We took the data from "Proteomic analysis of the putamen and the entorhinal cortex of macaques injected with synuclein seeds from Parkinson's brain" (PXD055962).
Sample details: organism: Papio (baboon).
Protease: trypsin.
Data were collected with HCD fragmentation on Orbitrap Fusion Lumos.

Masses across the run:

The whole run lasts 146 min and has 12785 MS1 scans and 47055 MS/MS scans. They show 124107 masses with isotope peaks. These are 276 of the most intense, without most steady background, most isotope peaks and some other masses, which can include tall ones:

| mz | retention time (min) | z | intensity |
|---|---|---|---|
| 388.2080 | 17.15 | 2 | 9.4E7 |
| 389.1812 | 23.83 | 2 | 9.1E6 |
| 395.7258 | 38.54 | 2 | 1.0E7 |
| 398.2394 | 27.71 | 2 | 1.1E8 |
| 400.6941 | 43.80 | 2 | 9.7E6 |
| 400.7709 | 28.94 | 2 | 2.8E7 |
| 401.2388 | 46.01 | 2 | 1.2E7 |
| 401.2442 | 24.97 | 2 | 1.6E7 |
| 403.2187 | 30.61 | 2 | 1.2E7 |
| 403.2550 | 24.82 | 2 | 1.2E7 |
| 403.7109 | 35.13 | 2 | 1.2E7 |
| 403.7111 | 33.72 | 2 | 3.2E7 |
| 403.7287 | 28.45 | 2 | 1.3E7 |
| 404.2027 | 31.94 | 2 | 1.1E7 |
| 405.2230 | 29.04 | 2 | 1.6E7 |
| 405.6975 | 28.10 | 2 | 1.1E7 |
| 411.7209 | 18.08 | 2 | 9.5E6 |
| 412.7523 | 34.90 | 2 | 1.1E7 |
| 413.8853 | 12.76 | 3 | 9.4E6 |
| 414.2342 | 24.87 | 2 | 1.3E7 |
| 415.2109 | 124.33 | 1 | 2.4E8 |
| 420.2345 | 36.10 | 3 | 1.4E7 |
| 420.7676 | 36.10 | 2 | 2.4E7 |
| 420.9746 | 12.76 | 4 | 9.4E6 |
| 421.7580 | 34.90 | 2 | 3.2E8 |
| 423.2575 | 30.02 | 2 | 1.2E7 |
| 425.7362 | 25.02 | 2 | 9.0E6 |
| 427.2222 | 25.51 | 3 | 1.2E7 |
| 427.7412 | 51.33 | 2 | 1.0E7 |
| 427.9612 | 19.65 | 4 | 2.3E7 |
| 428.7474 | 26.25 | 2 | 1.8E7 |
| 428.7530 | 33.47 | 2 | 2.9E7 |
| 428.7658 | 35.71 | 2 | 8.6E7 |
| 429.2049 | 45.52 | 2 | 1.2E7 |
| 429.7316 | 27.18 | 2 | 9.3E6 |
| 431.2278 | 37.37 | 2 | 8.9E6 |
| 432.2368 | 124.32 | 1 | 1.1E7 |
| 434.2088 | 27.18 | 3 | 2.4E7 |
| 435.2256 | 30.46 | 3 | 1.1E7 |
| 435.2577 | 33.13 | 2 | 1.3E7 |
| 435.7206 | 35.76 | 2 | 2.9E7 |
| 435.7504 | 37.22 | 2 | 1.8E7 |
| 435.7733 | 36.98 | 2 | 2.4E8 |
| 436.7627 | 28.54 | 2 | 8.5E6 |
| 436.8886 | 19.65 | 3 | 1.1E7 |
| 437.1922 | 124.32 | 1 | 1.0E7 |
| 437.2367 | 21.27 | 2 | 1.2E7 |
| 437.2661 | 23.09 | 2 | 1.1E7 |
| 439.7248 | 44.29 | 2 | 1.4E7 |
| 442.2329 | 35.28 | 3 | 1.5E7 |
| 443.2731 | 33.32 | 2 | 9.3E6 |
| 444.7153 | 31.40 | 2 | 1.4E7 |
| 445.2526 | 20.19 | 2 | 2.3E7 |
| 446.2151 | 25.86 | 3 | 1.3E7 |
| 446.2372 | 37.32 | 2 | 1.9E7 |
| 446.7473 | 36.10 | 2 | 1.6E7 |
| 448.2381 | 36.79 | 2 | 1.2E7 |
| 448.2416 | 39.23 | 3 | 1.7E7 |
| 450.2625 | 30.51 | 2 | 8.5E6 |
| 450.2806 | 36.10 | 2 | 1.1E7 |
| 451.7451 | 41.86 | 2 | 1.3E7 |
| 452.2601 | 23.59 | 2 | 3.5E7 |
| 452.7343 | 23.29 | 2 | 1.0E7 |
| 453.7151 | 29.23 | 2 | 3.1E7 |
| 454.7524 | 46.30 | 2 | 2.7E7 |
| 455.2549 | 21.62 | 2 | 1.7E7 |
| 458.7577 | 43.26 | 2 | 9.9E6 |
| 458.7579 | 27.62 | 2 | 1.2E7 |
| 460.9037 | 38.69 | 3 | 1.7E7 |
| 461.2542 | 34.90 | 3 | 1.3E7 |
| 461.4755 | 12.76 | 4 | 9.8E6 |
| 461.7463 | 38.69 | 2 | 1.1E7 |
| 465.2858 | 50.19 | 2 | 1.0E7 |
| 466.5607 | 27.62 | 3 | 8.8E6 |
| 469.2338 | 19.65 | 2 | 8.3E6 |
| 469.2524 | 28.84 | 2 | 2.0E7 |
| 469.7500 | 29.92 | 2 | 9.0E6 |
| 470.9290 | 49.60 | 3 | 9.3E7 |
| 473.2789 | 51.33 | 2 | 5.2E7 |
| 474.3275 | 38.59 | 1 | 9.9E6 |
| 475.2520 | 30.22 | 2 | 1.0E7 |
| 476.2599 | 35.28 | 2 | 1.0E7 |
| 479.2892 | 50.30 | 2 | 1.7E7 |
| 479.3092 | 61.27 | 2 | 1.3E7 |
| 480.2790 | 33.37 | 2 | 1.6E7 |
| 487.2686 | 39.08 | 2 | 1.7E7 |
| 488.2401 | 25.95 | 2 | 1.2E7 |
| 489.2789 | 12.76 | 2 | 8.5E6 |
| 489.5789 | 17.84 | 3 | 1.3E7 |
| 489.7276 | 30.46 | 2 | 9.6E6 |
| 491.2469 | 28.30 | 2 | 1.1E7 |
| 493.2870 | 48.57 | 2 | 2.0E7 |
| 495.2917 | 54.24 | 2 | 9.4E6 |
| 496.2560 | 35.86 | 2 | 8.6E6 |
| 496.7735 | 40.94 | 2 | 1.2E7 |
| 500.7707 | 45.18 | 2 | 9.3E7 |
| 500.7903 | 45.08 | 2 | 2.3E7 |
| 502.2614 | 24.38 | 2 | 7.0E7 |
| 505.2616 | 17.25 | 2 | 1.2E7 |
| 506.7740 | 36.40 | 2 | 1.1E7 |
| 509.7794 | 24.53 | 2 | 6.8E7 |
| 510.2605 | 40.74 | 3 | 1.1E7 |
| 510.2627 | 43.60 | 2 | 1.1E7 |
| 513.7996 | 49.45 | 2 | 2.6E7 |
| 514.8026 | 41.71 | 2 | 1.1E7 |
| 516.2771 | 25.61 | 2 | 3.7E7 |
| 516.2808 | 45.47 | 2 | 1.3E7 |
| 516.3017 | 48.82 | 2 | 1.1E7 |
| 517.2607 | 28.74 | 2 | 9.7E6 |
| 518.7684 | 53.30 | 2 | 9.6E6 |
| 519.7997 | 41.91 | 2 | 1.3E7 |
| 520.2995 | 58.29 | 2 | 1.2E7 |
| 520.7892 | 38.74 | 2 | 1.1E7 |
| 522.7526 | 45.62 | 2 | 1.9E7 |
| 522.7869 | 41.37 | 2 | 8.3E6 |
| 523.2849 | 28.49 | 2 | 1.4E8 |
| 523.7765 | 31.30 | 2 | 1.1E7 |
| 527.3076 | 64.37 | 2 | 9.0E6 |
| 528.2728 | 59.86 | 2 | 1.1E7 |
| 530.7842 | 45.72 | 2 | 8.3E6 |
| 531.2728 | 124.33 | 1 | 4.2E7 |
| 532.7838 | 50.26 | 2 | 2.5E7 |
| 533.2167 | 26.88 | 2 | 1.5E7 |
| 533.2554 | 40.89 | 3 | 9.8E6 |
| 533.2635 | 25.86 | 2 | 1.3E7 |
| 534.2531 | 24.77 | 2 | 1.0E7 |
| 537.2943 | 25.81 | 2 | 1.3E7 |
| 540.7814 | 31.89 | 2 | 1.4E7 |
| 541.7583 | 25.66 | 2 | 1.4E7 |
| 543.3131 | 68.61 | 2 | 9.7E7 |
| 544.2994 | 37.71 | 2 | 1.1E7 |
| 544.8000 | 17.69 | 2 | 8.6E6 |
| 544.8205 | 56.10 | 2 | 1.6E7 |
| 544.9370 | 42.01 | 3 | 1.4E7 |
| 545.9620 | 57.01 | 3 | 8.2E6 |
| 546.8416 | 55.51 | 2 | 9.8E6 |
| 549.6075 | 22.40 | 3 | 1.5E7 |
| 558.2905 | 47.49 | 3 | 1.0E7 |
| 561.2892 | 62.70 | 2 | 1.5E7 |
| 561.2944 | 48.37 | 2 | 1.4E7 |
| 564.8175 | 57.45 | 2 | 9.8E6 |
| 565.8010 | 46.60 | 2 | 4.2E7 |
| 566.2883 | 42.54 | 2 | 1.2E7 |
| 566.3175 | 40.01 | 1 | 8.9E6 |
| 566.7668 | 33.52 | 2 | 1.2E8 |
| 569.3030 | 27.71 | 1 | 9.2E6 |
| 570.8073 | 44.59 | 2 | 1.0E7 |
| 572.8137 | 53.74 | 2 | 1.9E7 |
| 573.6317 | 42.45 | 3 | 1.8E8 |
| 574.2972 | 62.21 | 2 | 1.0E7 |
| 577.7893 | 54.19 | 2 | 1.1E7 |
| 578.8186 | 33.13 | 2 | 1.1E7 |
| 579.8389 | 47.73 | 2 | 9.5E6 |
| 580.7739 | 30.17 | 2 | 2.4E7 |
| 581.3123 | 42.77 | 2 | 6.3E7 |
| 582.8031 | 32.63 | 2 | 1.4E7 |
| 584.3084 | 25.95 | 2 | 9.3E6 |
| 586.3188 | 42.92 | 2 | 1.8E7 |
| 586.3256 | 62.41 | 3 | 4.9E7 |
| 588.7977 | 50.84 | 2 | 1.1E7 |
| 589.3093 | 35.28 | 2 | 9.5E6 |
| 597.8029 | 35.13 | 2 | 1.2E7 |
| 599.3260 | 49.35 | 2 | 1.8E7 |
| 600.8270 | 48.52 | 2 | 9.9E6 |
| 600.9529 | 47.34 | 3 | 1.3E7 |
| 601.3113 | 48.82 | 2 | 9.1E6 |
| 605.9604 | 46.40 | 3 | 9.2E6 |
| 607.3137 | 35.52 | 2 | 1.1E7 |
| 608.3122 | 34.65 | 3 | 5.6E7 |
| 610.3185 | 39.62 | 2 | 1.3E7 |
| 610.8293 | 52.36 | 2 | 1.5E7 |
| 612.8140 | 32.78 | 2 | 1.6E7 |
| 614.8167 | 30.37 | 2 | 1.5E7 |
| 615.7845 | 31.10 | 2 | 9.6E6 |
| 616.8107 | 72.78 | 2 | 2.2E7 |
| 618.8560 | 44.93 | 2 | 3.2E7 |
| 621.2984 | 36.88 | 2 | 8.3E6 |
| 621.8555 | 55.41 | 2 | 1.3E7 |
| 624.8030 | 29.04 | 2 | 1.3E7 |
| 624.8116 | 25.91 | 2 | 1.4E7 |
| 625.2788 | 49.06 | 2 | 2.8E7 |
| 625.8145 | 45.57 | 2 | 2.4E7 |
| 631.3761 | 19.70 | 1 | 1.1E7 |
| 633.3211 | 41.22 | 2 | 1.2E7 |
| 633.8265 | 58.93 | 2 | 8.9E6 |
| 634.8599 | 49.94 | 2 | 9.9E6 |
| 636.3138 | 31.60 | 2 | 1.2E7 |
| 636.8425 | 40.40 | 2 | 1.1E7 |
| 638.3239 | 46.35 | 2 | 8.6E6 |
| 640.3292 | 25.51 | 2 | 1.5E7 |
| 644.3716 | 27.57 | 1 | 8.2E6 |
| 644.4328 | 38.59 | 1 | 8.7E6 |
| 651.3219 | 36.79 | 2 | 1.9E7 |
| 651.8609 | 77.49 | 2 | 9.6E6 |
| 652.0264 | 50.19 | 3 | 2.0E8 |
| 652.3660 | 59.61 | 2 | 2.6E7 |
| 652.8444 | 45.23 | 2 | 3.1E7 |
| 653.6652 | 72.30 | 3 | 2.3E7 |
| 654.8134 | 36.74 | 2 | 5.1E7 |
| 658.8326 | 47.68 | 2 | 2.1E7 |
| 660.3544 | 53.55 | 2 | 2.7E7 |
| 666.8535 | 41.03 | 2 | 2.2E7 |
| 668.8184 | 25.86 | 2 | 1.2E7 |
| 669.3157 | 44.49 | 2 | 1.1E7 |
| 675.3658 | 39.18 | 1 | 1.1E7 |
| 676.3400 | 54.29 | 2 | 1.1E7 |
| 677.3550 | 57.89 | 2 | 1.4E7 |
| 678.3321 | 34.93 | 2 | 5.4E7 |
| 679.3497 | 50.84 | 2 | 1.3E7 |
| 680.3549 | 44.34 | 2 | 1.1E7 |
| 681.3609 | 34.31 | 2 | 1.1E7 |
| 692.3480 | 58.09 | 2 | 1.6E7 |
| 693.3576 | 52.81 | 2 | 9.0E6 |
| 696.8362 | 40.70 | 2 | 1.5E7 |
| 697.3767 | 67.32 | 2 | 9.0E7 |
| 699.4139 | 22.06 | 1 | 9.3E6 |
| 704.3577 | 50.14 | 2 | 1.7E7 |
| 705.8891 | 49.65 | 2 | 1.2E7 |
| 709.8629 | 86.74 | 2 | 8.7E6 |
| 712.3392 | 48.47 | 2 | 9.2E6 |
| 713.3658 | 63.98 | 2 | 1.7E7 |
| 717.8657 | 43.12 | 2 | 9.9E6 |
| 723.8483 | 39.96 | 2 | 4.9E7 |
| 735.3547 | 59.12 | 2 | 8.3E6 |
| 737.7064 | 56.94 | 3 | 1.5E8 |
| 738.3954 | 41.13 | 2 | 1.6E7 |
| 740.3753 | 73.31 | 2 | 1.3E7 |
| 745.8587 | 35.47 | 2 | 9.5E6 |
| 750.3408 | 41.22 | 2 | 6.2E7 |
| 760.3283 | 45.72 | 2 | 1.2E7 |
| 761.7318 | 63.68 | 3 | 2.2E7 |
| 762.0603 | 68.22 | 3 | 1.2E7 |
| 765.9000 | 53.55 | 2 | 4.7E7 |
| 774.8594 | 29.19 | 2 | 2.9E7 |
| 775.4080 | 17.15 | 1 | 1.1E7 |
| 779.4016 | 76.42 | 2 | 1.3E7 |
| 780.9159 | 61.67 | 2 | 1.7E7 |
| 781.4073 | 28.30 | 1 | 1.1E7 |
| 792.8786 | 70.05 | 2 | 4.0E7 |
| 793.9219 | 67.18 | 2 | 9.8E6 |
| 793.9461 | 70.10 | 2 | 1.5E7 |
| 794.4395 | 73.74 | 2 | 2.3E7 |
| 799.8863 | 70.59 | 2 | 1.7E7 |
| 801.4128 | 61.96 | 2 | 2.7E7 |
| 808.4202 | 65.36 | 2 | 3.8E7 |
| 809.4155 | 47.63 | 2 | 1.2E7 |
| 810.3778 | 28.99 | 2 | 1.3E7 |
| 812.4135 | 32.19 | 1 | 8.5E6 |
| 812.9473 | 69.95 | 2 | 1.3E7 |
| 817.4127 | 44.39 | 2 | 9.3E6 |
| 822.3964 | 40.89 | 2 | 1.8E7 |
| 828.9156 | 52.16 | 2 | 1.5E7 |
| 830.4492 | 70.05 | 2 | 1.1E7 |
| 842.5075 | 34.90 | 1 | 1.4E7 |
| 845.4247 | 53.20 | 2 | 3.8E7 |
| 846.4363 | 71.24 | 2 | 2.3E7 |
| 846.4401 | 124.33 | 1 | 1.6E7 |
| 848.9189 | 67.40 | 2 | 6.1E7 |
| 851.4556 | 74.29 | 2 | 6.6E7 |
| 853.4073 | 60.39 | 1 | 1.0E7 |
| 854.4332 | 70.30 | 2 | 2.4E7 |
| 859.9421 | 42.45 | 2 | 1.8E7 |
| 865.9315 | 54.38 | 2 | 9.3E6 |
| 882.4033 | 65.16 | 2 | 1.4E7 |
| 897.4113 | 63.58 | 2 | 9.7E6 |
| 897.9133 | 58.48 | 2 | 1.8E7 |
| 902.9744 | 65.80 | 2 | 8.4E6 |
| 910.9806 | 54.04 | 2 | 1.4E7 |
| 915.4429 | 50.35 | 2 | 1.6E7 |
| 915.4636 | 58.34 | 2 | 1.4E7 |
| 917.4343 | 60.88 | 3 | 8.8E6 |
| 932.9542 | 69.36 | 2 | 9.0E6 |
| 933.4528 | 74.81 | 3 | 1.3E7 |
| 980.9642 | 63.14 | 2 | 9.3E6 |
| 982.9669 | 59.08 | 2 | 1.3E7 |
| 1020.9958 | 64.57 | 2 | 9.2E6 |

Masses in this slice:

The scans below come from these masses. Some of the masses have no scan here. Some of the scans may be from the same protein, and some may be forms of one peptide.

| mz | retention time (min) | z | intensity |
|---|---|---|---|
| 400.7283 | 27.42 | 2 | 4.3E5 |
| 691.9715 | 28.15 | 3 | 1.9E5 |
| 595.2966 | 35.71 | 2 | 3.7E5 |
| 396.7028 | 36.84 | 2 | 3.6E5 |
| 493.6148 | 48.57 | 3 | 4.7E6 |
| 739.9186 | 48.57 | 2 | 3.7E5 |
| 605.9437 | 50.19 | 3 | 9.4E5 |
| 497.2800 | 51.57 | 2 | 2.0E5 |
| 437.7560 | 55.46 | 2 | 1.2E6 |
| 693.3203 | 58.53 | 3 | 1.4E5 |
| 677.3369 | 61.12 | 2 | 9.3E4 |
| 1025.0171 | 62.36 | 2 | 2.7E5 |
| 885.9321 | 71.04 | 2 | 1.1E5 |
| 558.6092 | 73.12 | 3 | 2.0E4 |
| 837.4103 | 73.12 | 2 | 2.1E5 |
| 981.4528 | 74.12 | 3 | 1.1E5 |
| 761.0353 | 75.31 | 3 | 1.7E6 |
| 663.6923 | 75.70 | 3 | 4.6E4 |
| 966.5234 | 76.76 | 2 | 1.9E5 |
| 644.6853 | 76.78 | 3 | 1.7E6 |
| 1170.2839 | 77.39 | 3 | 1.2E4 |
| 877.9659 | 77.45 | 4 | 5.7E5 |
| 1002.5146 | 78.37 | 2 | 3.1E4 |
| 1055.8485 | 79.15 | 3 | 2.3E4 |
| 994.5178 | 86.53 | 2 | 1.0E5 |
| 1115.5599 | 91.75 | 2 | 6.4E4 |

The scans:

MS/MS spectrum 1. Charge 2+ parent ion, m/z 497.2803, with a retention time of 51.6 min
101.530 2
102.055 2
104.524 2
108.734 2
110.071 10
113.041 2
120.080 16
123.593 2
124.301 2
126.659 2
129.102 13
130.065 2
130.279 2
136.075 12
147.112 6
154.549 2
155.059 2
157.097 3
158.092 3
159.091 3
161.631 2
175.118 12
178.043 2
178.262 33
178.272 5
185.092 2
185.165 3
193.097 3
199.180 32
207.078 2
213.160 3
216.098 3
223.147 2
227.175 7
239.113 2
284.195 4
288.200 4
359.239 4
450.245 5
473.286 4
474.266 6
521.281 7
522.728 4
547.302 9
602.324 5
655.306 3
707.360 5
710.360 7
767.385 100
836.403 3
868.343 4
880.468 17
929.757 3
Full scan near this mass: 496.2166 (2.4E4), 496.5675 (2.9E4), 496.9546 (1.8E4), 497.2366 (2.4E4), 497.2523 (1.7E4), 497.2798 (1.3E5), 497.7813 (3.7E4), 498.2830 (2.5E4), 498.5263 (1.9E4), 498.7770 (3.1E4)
Annotated peaks: 175.118 y1, 288.200 y2, 547.302 y4, 710.360 y5, 767.385 y6, 880.468 y7, 227.175 b2, 284.195 b3, 158.092 y1-NH3, 199.180 a2, 136.075 Imm-Y
Peptide candidates: {"LLGYMQLR": 0.99}
From: NADH-ubiquinone oxidoreductase chain 1 (ND1, K9MVJ3, Papio anubis)

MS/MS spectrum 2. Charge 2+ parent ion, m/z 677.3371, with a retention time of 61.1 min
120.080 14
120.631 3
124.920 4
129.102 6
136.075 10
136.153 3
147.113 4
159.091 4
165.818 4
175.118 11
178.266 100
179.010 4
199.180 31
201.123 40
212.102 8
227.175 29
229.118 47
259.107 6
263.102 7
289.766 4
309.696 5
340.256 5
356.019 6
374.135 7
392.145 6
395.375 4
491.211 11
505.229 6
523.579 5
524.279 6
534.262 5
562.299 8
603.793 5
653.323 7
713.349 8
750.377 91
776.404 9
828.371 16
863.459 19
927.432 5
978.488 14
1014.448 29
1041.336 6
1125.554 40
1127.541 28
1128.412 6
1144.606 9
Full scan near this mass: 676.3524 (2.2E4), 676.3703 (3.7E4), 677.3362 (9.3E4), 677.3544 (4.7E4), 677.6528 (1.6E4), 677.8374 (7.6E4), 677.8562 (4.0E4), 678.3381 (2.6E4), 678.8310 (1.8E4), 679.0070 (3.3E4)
Annotated peaks: 175.118 y1, 524.279 y4, 653.323 y5, 750.377 y6, 863.459 y7, 978.488 y8, 1125.554 y9, 229.118 b2, 491.211 b4, 201.123 a2, 263.102 int FD, 374.135 int EFD-H2O, 392.145 int EFD, 505.229 int EFDL, 120.080 Imm-F, 136.075 Imm-Y
Peptide candidates: {"VEFDLPEYSVR": 0.99}
From: Sorting nexin-30 (SNX30, A0A096P0U9, Papio anubis)

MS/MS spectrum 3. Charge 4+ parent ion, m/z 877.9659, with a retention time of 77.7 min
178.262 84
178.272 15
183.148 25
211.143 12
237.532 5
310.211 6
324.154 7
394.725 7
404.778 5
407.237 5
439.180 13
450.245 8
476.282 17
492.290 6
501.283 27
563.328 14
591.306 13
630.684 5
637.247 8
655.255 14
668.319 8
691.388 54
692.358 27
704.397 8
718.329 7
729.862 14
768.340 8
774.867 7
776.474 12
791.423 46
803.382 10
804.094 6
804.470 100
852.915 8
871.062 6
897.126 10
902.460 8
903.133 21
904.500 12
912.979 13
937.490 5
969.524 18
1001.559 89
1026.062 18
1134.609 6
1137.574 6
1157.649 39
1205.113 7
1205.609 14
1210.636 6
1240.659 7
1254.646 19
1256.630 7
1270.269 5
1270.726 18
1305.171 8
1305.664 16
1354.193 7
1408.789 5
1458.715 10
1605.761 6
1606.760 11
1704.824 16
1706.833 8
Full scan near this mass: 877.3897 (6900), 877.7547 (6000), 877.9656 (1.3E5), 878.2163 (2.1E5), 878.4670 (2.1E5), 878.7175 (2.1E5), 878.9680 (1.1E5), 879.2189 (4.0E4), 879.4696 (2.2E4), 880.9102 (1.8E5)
Annotated peaks: 476.282 y4, 591.306 y5, 692.358 y6, 791.423 y7, 904.500 y8, 1001.559 y9, 501.283 y9++, 1157.649 y11, 1270.726 y12, 704.397 y13++, 912.979 y17++, 969.524 y18++, 1026.062 y19++, 902.460 y25+++, 492.290 b4, 563.328 b5, 691.388 b6, 804.470 b7, 1458.715 b13, 729.862 b13++, 1205.113 b22++, 1254.646 b23++, 776.474 a7, 183.148 int IP-CO, 211.143 int IP, 310.211 int VPI, 324.154 int PPE, 407.237 int HLGV, 439.180 int PPED, 450.245 int IQHA, 655.255 int PPEDSE, 1205.609 b22++ iso1
Peptide candidates: {"LIQHAQIPPEDSEIITNMAHLGVPIVTDSTLR": 0.99}
From: Syntaxin-binding protein 1 (STXBP1, A0A2I3MJQ0, Papio anubis)

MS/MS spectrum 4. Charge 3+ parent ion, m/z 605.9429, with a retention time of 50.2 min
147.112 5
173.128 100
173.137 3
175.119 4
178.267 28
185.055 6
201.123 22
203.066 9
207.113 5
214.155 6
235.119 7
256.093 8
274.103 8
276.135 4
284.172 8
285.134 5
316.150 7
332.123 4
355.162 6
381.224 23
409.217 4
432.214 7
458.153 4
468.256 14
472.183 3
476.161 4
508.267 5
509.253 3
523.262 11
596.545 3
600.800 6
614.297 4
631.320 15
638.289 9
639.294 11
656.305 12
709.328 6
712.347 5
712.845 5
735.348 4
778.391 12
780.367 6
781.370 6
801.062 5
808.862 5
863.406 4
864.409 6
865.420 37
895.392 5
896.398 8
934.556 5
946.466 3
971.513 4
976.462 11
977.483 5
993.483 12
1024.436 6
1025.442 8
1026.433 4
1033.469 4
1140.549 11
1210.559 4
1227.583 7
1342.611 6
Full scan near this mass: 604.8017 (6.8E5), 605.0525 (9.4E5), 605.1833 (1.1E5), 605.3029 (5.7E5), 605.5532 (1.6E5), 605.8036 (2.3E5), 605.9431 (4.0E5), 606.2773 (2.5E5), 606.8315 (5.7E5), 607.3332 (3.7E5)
Annotated peaks: 147.112 y1, 284.172 y2, 381.224 y3, 468.256 y4, 631.320 y5, 778.391 y6, 865.420 y7, 993.483 y8, 1140.549 y9, 1227.583 y10, 614.297 y10++, 1342.611 y11, 201.123 b2, 316.150 b3, 976.462 y8-NH3, 1210.559 y10-NH3, 173.128 a2, 185.055 int DS-H2O, 203.066 int DS, 235.119 int PH, 256.093 int DSA-H2O, 274.103 int DSA, 276.135 int FQ
Peptide candidates: {"SLDSADSFQSFYSPHK": 0.99}
From: Syntaxin-binding protein 1 (STXBP1, A0A2I3MJQ0, Papio anubis)

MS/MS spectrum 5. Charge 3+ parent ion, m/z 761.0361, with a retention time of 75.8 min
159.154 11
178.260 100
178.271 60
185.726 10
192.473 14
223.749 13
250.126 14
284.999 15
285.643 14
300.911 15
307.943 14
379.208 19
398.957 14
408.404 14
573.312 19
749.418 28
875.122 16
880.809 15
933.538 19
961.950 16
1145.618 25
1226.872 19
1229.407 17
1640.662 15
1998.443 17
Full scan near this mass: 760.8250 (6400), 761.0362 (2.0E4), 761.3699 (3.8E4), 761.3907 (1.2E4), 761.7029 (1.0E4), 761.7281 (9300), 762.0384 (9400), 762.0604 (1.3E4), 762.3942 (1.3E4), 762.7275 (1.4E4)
Annotated peaks: 749.418 y6, 933.538 y8, 1145.618 y10, 573.312 y10++, 379.208 b4
Peptide candidates: {"AAHVFFTDSC[+57.0215]PDALFNELVK": 0.60}
From: Syntaxin-binding protein 1 (STXBP1, A0A2I3MJQ0, Papio anubis), if the peptide is right

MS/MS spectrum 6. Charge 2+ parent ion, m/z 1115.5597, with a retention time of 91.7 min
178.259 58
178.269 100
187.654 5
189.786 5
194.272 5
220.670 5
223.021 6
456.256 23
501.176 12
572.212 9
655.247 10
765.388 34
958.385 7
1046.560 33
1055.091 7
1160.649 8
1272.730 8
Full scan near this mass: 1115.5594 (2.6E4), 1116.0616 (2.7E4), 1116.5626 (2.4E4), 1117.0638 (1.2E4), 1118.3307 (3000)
Annotated peaks: 456.256 y4, 765.388 y7, 1046.560 y10, 1272.730 y12, 501.176 b6, 572.212 b7, 958.385 b11, 655.247 b8-H2O
Peptide candidates: {"C[+39.9949]VGSGGATEGVLLPLAPPDPSPR": 0.35}
From: Intercellular adhesion molecule 5 (ICAM5, A0A0A0MUU6, Papio anubis), if the peptide is right

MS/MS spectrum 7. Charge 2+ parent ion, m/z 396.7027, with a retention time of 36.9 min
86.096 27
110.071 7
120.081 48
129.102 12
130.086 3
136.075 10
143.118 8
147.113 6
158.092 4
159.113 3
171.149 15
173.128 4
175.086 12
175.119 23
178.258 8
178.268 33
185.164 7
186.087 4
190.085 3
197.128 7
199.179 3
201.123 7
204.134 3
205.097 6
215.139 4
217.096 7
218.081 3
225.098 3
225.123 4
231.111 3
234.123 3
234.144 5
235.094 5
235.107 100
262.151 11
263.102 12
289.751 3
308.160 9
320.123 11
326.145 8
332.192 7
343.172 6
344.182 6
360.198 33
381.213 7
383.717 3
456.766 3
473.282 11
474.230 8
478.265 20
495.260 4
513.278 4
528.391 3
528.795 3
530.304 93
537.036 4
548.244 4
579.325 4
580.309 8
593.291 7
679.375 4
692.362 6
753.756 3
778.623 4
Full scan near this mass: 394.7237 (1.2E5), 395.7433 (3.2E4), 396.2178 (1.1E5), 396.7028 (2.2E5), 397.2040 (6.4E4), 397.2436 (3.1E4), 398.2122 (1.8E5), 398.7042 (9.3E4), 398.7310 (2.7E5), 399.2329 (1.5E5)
Annotated peaks: 175.119 y1, 360.198 y3, 473.282 y4, 530.304 y5, 263.102 b2, 320.123 b3, 158.092 y1-NH3, 343.172 y3-NH3, 513.278 y5-NH3, 235.107 a2, 186.087 int GQ, 205.097 int FG, 86.096 Imm-L/I, 120.081 Imm-F
Peptide candidates: {"DFGLGQR": 0.90}
From: SH3-containing GRB2-like protein 3-interacting protein 1 (SGIP1, A0A096N715, Papio anubis)
Likely also present: VVDPFSK, charge 2, m/z 396.22; its peaks: 147.113 y1, 234.144 y2, 381.213 y3, 478.265 y4, 593.291 y5, 692.362 y6

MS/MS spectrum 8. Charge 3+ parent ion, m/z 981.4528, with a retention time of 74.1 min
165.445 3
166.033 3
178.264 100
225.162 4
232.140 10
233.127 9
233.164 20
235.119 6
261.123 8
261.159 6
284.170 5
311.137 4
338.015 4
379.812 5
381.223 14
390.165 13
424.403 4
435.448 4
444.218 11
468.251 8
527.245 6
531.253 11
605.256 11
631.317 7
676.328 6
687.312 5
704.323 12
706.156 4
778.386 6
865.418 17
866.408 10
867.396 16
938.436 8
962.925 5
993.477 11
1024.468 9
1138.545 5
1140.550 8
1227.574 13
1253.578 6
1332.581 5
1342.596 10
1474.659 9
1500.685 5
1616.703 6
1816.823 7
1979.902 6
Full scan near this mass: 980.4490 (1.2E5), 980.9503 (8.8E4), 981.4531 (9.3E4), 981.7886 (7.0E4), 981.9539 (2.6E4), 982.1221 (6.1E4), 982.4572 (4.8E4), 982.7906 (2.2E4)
Against scan 4, the neutral mass is about 1126.53 Da heavier. Shared peaks include scan 4's y3, y4, y5, y6, y8, y9, y10 and y11.
Annotated peaks: 284.170 y2, 381.223 y3, 468.251 y4, 631.317 y5, 778.386 y6, 993.477 y8, 1140.550 y9, 1227.574 y10, 1342.596 y11, 261.159 b2, 1332.581 y23-H2O++, 233.164 a2, 390.165 int PYE, 605.256 int PYESQ, 704.323 int PYESQV
Peptide candidates: {"FLPYESQVYSLDSADSFQSFYSPHK": 0.99}
From: Syntaxin-binding protein 1 (STXBP1, A0A2I3MJQ0, Papio anubis)

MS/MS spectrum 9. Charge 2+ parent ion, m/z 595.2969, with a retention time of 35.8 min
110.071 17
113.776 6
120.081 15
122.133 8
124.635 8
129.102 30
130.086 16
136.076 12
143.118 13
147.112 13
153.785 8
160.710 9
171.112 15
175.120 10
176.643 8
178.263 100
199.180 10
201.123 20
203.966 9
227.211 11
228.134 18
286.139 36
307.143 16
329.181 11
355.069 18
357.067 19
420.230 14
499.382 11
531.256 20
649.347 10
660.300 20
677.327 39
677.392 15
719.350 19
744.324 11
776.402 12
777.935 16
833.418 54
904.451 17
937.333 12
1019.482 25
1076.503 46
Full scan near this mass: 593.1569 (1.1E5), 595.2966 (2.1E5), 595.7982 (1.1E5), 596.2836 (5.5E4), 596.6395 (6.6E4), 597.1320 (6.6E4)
Annotated peaks: 147.112 y1, 307.143 y2, 420.230 y3, 677.327 y5, 776.402 y6, 833.418 y7, 904.451 y8, 1019.482 y9, 1076.503 y10, 171.112 b2, 286.139 b3, 129.102 y1-H2O, 130.086 y1-NH3, 531.256 y4-H2O, 660.300 y5-NH3, 143.118 a2, 228.134 int VQ
Peptide candidates: {"LGDAGVQELC[+57.0215]K": 0.99}
From: Ribonuclease inhibitor (RNH1, A0A096N7M0, Papio anubis)

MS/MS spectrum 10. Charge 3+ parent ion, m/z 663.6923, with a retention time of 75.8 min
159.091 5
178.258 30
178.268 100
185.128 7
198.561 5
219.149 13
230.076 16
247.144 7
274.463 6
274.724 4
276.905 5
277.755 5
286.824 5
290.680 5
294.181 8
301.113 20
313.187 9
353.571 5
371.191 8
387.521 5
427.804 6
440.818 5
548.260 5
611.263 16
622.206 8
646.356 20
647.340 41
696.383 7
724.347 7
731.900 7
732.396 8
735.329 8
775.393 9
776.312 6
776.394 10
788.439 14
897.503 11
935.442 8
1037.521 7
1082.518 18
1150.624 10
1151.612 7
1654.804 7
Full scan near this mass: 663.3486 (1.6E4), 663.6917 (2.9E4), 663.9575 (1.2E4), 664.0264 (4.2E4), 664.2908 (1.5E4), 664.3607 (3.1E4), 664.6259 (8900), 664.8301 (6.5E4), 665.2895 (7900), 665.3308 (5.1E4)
Annotated peaks: 1037.521 y8, 1150.624 y9, 696.383 y11++, 731.900 y12++, 788.439 y13++, 230.076 b2, 301.113 b3, 732.396 y12++ iso1
Peptide candidates: {"DNALLAQLIQDK[+57.0215]LDAYK": 0.30}
From: Syntaxin-binding protein 1 (STXBP1, A0A2I3MJQ0, Papio anubis), if the peptide is right

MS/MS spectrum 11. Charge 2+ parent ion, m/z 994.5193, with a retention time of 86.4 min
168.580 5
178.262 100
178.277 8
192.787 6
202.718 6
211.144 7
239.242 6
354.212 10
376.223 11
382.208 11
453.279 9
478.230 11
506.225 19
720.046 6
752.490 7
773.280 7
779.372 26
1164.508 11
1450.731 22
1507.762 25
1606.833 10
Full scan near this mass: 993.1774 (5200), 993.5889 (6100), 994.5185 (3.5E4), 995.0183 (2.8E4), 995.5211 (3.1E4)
Annotated peaks: 779.372 y7, 1450.731 y13, 1507.762 y14, 1606.833 y15, 382.208 b4, 354.212 a4
Peptide candidates: {"GPNIVGPYGLLQPFADAMK": 0.60}
From: NADH-ubiquinone oxidoreductase chain 1 (ND1, K9MVJ3, Papio anubis), if the peptide is right

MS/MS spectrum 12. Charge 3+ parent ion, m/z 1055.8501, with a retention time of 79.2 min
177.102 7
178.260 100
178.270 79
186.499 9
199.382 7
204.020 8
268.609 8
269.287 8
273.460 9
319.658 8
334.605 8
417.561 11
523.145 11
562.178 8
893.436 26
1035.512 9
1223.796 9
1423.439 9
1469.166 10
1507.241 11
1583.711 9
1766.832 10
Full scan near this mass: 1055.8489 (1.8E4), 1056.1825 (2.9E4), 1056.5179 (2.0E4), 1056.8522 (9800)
Annotated peaks: none
Peptide candidates: unassigned

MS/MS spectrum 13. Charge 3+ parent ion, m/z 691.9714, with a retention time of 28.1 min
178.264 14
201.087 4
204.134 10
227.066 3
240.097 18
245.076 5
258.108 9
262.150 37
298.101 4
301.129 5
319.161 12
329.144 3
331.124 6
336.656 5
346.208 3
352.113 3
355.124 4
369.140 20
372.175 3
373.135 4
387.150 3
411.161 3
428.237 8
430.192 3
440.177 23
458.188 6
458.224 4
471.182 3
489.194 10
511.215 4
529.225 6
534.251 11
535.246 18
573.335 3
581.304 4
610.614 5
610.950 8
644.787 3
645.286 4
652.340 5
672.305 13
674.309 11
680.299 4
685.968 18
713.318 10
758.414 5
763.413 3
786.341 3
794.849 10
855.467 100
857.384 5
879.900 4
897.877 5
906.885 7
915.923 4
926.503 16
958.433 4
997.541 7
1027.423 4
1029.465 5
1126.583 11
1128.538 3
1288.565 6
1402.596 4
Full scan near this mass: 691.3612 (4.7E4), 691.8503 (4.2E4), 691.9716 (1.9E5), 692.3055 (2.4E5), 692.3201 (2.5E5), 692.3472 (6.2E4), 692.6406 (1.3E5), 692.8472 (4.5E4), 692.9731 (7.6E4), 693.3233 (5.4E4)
Annotated peaks: 262.150 y2, 535.246 y5, 672.305 y6, 336.656 y6++, 372.175 y7++, 857.384 y8, 958.433 y9, 1029.465 y10, 1128.538 y11, 1288.565 y12, 644.787 y12++, 713.318 y13++, 794.849 y14++, 879.900 y16++, 610.614 y17+++, 245.076 b2, 373.135 b4, 786.341 b7, 1402.596 b13, 906.885 b17++, 227.066 b2-H2O, 298.101 b3-H2O, 355.124 b4-H2O, 1027.423 b9-H2O, 897.877 b17-H2O++, 685.968 precursor-H2O+++, 411.161 int HGTD, 610.950 y17+++ iso1, 645.286 y12++ iso1
Peptide candidates: {"EDAGIYHC[+57.0215]VATNAHGTDSR": 0.99}
From: Intercellular adhesion molecule 5 (ICAM5, A0A0A0MUU6, Papio anubis)

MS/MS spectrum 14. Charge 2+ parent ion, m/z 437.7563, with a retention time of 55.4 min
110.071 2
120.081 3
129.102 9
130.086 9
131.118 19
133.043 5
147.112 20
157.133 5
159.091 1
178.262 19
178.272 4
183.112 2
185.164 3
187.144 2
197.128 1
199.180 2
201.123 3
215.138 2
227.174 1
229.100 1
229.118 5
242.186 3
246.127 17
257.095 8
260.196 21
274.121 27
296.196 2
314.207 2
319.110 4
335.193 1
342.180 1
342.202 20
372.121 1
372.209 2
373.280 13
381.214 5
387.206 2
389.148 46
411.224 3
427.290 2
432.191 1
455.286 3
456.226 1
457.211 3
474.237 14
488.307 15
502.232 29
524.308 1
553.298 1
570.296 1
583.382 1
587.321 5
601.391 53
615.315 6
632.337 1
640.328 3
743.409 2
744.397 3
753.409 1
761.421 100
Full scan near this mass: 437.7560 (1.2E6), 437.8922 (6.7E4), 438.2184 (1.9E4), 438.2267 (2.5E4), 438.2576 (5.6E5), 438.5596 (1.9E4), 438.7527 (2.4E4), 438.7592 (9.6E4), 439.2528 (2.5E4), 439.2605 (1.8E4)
Annotated peaks: 147.112 y1, 260.196 y2, 373.280 y3, 488.307 y4, 601.391 y5, 761.421 y6, 381.214 y6++, 274.121 b2, 387.206 b3, 502.232 b4, 615.315 b5, 129.102 y1-H2O, 130.086 y1-NH3, 242.186 y2-H2O, 583.382 y5-H2O, 743.409 y6-H2O, 744.397 y6-NH3, 372.209 y6-H2O++, 246.127 a2, 474.237 a4, 587.321 a5, 199.180 int IL-CO, 201.123 int LD-CO, 227.174 int IL, 229.118 int LD, 342.202 int LDI, 389.148 int C[+57.0215]LD, 455.286 int LDIL, 133.043 Imm-C(cam)
Peptide candidates: {"IC[+57.0215]LDILK": 0.90}

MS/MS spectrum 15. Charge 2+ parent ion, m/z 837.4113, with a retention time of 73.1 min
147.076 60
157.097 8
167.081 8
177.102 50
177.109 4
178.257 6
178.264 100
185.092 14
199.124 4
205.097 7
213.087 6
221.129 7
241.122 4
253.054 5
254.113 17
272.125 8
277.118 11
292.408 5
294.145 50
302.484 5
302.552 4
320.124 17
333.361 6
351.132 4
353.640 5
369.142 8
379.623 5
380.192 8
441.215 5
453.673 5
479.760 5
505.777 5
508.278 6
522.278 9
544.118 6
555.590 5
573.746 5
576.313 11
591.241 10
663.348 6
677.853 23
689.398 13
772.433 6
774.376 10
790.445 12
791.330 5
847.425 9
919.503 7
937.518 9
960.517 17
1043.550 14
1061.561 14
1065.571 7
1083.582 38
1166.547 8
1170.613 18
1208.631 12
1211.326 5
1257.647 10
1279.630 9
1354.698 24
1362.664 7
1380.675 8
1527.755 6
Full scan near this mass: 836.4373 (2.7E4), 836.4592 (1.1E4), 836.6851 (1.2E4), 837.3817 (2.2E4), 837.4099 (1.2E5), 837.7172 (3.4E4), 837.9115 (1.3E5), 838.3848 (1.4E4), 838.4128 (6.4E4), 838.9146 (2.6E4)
Annotated peaks: 147.076 y1, 294.145 y2, 508.278 y4, 774.376 y6, 1083.582 y9, 1170.613 y10, 1257.647 y11, 1354.698 y12, 677.853 y12++, 205.097 b2, 320.124 b3, 591.241 b6, 1166.547 b11, 1279.630 b12, 1380.675 b13, 1527.755 b14, 277.118 y2-NH3, 1065.571 y9-H2O, 1362.664 b13-H2O, 177.102 a2, 157.097 int PS-CO, 167.081 int PS-H2O, 185.092 int PS, 213.087 int DP, 254.113 int PSS-H2O, 272.125 int PSS, 380.192 int LHE, 576.313 int PVLHE, 689.398 int PVLHEL
Peptide candidates: {"GFDPSSPVLHELTFQ": 0.99}
From: Syntaxin-binding protein 1 (STXBP1, A0A2I3MJQ0, Papio anubis)

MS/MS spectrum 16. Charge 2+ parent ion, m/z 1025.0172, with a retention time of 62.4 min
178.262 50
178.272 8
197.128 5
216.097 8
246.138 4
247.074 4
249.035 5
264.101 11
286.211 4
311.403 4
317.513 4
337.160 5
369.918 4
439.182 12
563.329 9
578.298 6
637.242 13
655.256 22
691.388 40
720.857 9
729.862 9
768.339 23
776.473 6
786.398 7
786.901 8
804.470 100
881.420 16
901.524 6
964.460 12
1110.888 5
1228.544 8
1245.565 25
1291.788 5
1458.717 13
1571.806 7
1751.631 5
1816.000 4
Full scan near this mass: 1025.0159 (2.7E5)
Compared with scan 3, the neutral mass is about 1459.81 Da lighter. Shared peaks include scan 3's b5, b6, b7, b13 and b13++.
Annotated peaks: 264.101 y2, 1245.565 y11, 563.329 b5, 691.388 b6, 804.470 b7, 901.524 b8, 1458.717 b13, 729.862 b13++, 1571.806 b14, 786.398 b14++, 247.074 y2-NH3, 1228.544 y11-NH3, 720.857 b13-H2O++, 776.473 a7, 216.097 int TN, 337.160 int QHA, 439.182 int PPED, 655.256 int PPEDSE, 786.901 b14++ iso1
Peptide candidates: {"LIQHAQIPPEDSEIITNM": 0.90}
From: Syntaxin-binding protein 1 (STXBP1, A0A2I3MJQ0, Papio anubis)

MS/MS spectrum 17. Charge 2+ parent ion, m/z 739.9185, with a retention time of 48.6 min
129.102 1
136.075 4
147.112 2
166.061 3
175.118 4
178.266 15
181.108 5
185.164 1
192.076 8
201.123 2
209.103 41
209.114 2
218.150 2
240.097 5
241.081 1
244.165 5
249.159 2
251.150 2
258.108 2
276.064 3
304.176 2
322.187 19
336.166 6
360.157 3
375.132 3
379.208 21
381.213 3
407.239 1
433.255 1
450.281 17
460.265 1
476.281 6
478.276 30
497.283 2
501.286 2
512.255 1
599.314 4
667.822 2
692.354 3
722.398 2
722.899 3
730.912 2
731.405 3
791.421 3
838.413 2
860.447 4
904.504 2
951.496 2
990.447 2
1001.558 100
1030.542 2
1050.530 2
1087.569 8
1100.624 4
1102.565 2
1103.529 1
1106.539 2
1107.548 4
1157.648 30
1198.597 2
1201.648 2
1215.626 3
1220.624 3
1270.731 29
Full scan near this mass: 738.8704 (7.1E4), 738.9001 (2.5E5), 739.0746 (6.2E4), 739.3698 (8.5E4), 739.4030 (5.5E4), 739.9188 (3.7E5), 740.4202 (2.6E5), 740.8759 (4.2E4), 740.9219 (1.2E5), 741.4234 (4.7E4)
Compared with scan 3, this peptide measures about 2030.01 Da lighter. The peaks in common include scan 3's y4, y6, y7, y8, y9, y9++, y11 and y12.
Annotated peaks: 175.118 y1, 476.281 y4, 692.354 y6, 791.421 y7, 904.504 y8, 1001.558 y9, 501.286 y9++, 1100.624 y10, 1157.648 y11, 1270.731 y12, 209.103 b2, 322.187 b3, 379.208 b4, 478.276 b5, 304.176 b3-H2O, 460.265 b5-H2O, 181.108 a2, 450.281 a5, 730.912 precursor-H2O++, 731.405 precursor-NH3++, 201.123 int VT, 251.150 int HL, 407.239 int HLGV
Peptide candidates: {"AHLGVPIVTDSTLR": 0.99}
From: Syntaxin-binding protein 1 (STXBP1, A0A2I3MJQ0, Papio anubis)

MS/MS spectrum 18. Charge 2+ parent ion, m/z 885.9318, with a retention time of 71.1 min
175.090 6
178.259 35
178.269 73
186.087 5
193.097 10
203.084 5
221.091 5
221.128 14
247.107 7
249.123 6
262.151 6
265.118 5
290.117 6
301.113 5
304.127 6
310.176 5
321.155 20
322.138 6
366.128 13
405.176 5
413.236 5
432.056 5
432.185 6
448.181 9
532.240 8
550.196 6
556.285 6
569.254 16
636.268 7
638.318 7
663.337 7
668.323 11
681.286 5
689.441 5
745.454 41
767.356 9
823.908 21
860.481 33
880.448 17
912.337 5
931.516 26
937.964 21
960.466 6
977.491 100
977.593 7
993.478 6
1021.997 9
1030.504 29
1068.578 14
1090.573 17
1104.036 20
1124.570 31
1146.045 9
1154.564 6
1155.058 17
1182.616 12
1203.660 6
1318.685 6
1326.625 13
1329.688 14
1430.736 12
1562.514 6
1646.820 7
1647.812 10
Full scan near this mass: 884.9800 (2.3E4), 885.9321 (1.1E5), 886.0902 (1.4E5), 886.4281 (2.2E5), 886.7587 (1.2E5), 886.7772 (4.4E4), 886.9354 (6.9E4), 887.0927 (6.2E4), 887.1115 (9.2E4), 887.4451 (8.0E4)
Annotated peaks: 310.176 y2, 638.318 y5, 767.356 y6, 880.448 y7, 977.491 y8, 1090.573 y9, 1203.660 y10, 1318.685 y11, 203.084 b2, 290.117 b3, 681.286 b6, 960.466 y8-NH3, 550.196 b5-H2O, 175.090 a2, 366.128 int SYD, 569.254 int PIEND, 668.323 int PIENDV
Peptide candidates: {"AMSYDLLPIENDVYK": 0.99}
From: Syntaxin-binding protein 1 (STXBP1, A0A2I3MJQ0, Papio anubis)

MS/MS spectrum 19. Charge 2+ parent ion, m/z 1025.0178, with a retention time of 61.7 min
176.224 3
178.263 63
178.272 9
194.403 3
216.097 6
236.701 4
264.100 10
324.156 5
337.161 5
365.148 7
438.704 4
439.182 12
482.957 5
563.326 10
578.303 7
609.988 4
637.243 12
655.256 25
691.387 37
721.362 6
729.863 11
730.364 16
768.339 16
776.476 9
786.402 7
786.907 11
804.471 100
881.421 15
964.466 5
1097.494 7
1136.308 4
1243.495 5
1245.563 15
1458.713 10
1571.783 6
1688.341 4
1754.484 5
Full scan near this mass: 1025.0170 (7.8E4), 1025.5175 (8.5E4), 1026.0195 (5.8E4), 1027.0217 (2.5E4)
Same precursor as scan 16. Recurring here: scan 16's b5, b6, b7, b13, b13++, b14++, y2 and y11.
Annotated peaks: 264.100 y2, 365.148 y3, 1245.563 y11, 563.326 b5, 691.387 b6, 804.471 b7, 1458.713 b13, 729.863 b13++, 786.402 b14++, 776.476 a7, 216.097 int TN, 324.156 int PPE, 337.161 int QHA, 439.182 int PPED, 655.256 int PPEDSE, 730.364 b13++ iso1, 786.907 b14++ iso1
Peptide candidates: {"LIQHAQIPPEDSEIITNM": 0.90}
From: Syntaxin-binding protein 1 (STXBP1, A0A2I3MJQ0, Papio anubis)

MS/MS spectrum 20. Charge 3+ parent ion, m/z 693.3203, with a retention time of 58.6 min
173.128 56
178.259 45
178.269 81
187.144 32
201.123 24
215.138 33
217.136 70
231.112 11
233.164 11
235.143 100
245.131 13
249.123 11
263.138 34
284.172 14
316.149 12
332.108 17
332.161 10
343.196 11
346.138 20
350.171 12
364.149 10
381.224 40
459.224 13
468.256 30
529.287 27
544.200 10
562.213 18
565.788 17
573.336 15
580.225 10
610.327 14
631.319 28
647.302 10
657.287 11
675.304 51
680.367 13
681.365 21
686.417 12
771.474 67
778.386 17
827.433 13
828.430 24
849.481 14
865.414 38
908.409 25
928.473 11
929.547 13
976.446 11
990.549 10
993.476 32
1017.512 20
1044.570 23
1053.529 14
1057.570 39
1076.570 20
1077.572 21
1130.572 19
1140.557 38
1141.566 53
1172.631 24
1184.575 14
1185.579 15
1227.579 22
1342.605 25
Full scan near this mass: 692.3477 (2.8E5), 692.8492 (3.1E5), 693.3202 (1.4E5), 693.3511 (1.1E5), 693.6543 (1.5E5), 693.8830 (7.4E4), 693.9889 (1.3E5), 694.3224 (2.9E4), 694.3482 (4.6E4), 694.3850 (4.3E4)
Relative to scan 4, the neutral mass is about 262.13 Da heavier. Recurring here: that scan's y4, y5, y6, y7, y8, y9, y10 and y11.
Annotated peaks: 284.172 y2, 381.224 y3, 468.256 y4, 631.319 y5, 778.386 y6, 865.414 y7, 993.476 y8, 1140.557 y9, 1227.579 y10, 1342.605 y11, 908.409 y16++, 263.138 b2, 350.171 b3, 976.446 y8-NH3, 245.131 b2-H2O, 332.161 b3-H2O, 647.302 b6-H2O, 235.143 a2, 316.149 int SLD, 1141.566 y9 iso1
Peptide candidates: {"VYSLDSADSFQSFYSPHK": 0.99}
From: Syntaxin-binding protein 1 (STXBP1, A0A2I3MJQ0, Papio anubis)

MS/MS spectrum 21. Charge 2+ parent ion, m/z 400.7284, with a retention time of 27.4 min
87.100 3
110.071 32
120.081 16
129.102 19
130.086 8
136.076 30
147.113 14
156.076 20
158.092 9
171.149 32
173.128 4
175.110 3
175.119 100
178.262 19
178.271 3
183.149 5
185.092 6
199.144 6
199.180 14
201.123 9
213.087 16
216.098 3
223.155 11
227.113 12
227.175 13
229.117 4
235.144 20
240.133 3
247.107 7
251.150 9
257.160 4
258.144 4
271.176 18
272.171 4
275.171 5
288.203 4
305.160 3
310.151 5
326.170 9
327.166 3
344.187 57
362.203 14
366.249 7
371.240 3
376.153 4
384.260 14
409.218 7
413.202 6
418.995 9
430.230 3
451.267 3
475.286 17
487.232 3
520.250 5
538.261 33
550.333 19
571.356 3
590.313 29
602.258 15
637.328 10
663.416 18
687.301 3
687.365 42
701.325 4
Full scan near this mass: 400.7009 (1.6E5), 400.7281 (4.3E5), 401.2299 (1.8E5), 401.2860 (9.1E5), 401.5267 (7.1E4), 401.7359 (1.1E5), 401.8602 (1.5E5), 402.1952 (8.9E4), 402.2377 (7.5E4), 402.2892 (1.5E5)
Annotated peaks: 147.113 y1, 275.171 y2, 362.203 y3, 475.286 y4, 590.313 y5, 687.365 y6, 344.187 y6++, 326.170 b3, 129.102 y1-H2O, 130.086 y1-NH3, 257.160 y2-H2O, 258.144 y2-NH3, 183.149 a2, 413.202 int PDIS
Peptide candidates: {"IPDISQK": 0.99}
From: SH3-containing GRB2-like protein 3-interacting protein 1 (SGIP1, A0A096N715, Papio anubis)

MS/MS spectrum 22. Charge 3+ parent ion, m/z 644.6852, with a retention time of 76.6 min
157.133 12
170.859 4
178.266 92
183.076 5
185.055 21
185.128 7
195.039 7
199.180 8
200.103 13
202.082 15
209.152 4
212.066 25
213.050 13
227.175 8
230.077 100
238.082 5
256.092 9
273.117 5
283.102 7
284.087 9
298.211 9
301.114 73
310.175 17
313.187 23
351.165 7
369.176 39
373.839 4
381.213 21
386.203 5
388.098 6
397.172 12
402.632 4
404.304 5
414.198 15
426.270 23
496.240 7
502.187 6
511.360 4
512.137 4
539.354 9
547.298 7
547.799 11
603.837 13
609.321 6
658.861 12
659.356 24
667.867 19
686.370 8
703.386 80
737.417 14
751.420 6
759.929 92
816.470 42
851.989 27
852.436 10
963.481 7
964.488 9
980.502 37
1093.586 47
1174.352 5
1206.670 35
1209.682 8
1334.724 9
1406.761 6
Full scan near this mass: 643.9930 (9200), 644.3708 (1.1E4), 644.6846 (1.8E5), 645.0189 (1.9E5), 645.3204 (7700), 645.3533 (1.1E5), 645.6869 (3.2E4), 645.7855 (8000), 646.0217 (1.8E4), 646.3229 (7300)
Annotated peaks: 310.175 y2, 381.213 y3, 496.240 y4, 609.321 y5, 737.417 y6, 852.436 y7, 980.502 y8, 1093.586 y9, 547.298 y9++, 1206.670 y10, 603.837 y10++, 1334.724 y11, 667.867 y11++, 703.386 y12++, 759.929 y13++, 816.470 y14++, 851.989 y15++, 230.077 b2, 301.114 b3, 414.198 b4, 963.481 y8-NH3, 658.861 y11-H2O++, 659.356 y11-NH3++, 751.420 y13-NH3++, 212.066 b2-H2O, 213.050 b2-NH3, 283.102 b3-H2O, 284.087 b3-NH3, 397.172 b4-NH3, 202.082 a2, 273.117 a3, 386.203 a4, 157.133 int AL-CO, 185.128 int AL, 199.180 int LL-CO, 200.103 int AQ, 227.175 int LL, 298.211 int ALL, 313.187 int LAQ, 426.270 int LLAQ, 964.488 y8-NH3 iso1
Peptide candidates: {"DNALLAQLIQDKLDAYK": 0.99}
From: Syntaxin-binding protein 1 (STXBP1, A0A2I3MJQ0, Papio anubis)

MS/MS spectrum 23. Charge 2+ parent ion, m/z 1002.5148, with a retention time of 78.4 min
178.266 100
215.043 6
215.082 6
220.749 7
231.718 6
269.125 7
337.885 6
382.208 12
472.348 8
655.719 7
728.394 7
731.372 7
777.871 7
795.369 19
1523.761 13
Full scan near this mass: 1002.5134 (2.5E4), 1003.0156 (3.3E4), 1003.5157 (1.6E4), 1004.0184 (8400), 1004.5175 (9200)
Annotated peaks: 795.369 y7, 1523.761 y14, 269.125 b3, 382.208 b4, 731.372 y7-CH4SO
Peptide candidates: {"GPNIVGPYGLLQPFADAM[+15.9949]K": 0.60}
From: NADH-ubiquinone oxidoreductase chain 1 (ND1, K9MVJ3, Papio anubis), if the peptide is right

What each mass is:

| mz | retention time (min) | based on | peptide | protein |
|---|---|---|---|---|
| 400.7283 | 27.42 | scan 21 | IPDISQK | SGIP1 |
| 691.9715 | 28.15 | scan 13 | EDAGIYHC[+57.0215]VATNAHGTDSR | ICAM5 |
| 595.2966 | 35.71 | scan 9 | LGDAGVQELC[+57.0215]K | RNH1 |
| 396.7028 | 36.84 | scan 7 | DFGLGQR | SGIP1 |
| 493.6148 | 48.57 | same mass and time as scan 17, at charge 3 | AHLGVPIVTDSTLR | STXBP1 |
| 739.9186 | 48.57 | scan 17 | AHLGVPIVTDSTLR | STXBP1 |
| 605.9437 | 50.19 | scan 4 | SLDSADSFQSFYSPHK | STXBP1 |
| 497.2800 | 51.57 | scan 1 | LLGYMQLR | ND1 |
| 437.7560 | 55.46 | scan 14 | IC[+57.0215]LDILK | - |
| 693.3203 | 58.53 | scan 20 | VYSLDSADSFQSFYSPHK | STXBP1 |
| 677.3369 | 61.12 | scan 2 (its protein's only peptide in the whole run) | VEFDLPEYSVR | SNX30 (rests on one peptide) |
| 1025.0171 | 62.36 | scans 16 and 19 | LIQHAQIPPEDSEIITNM | STXBP1 |
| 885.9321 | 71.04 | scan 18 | AMSYDLLPIENDVYK | STXBP1 |
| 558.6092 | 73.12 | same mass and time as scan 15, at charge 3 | GFDPSSPVLHELTFQ | STXBP1 |
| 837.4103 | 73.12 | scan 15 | GFDPSSPVLHELTFQ | STXBP1 |
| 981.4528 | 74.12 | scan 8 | FLPYESQVYSLDSADSFQSFYSPHK | STXBP1 |
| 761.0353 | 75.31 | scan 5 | AAHVFFTDSC[+57.0215]PDALFNELVK (uncertain) | STXBP1, if the peptide is right |
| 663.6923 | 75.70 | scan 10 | DNALLAQLIQDK[+57.0215]LDAYK (only a guess) | STXBP1, if the peptide is right |
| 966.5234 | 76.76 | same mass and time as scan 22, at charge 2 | DNALLAQLIQDKLDAYK | STXBP1 |
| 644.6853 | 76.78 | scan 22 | DNALLAQLIQDKLDAYK | STXBP1 |
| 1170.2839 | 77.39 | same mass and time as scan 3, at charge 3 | LIQHAQIPPEDSEIITNMAHLGVPIVTDSTLR | STXBP1 |
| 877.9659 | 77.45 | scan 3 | LIQHAQIPPEDSEIITNMAHLGVPIVTDSTLR | STXBP1 |
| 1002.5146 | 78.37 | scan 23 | GPNIVGPYGLLQPFADAM[+15.9949]K (uncertain) | ND1, if the peptide is right |
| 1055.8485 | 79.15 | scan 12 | unassigned | - |
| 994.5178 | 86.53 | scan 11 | GPNIVGPYGLLQPFADAMK (uncertain) | ND1, if the peptide is right |
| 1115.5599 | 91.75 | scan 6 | C[+39.9949]VGSGGATEGVLLPLAPPDPSPR (only a guess) | ICAM5, if the peptide is right |

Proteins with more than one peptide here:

- Scans 3, 4, 8, 15, 16, 17, 18, 19, 20 and 22: 9 peptides of Syntaxin-binding protein 1 (STXBP1, A0A2I3MJQ0, Papio anubis). These scans cover residues 137-161, 197-213, 236-265 and 426-457 of its 594 residues. Scans 5 and 10 may belong here too.
- Scans 7 and 21: 2 peptides of SH3-containing GRB2-like protein 3-interacting protein 1 (SGIP1, A0A096N715, Papio anubis). These scans cover residues 406-412 and 787-793 of its 859 residues.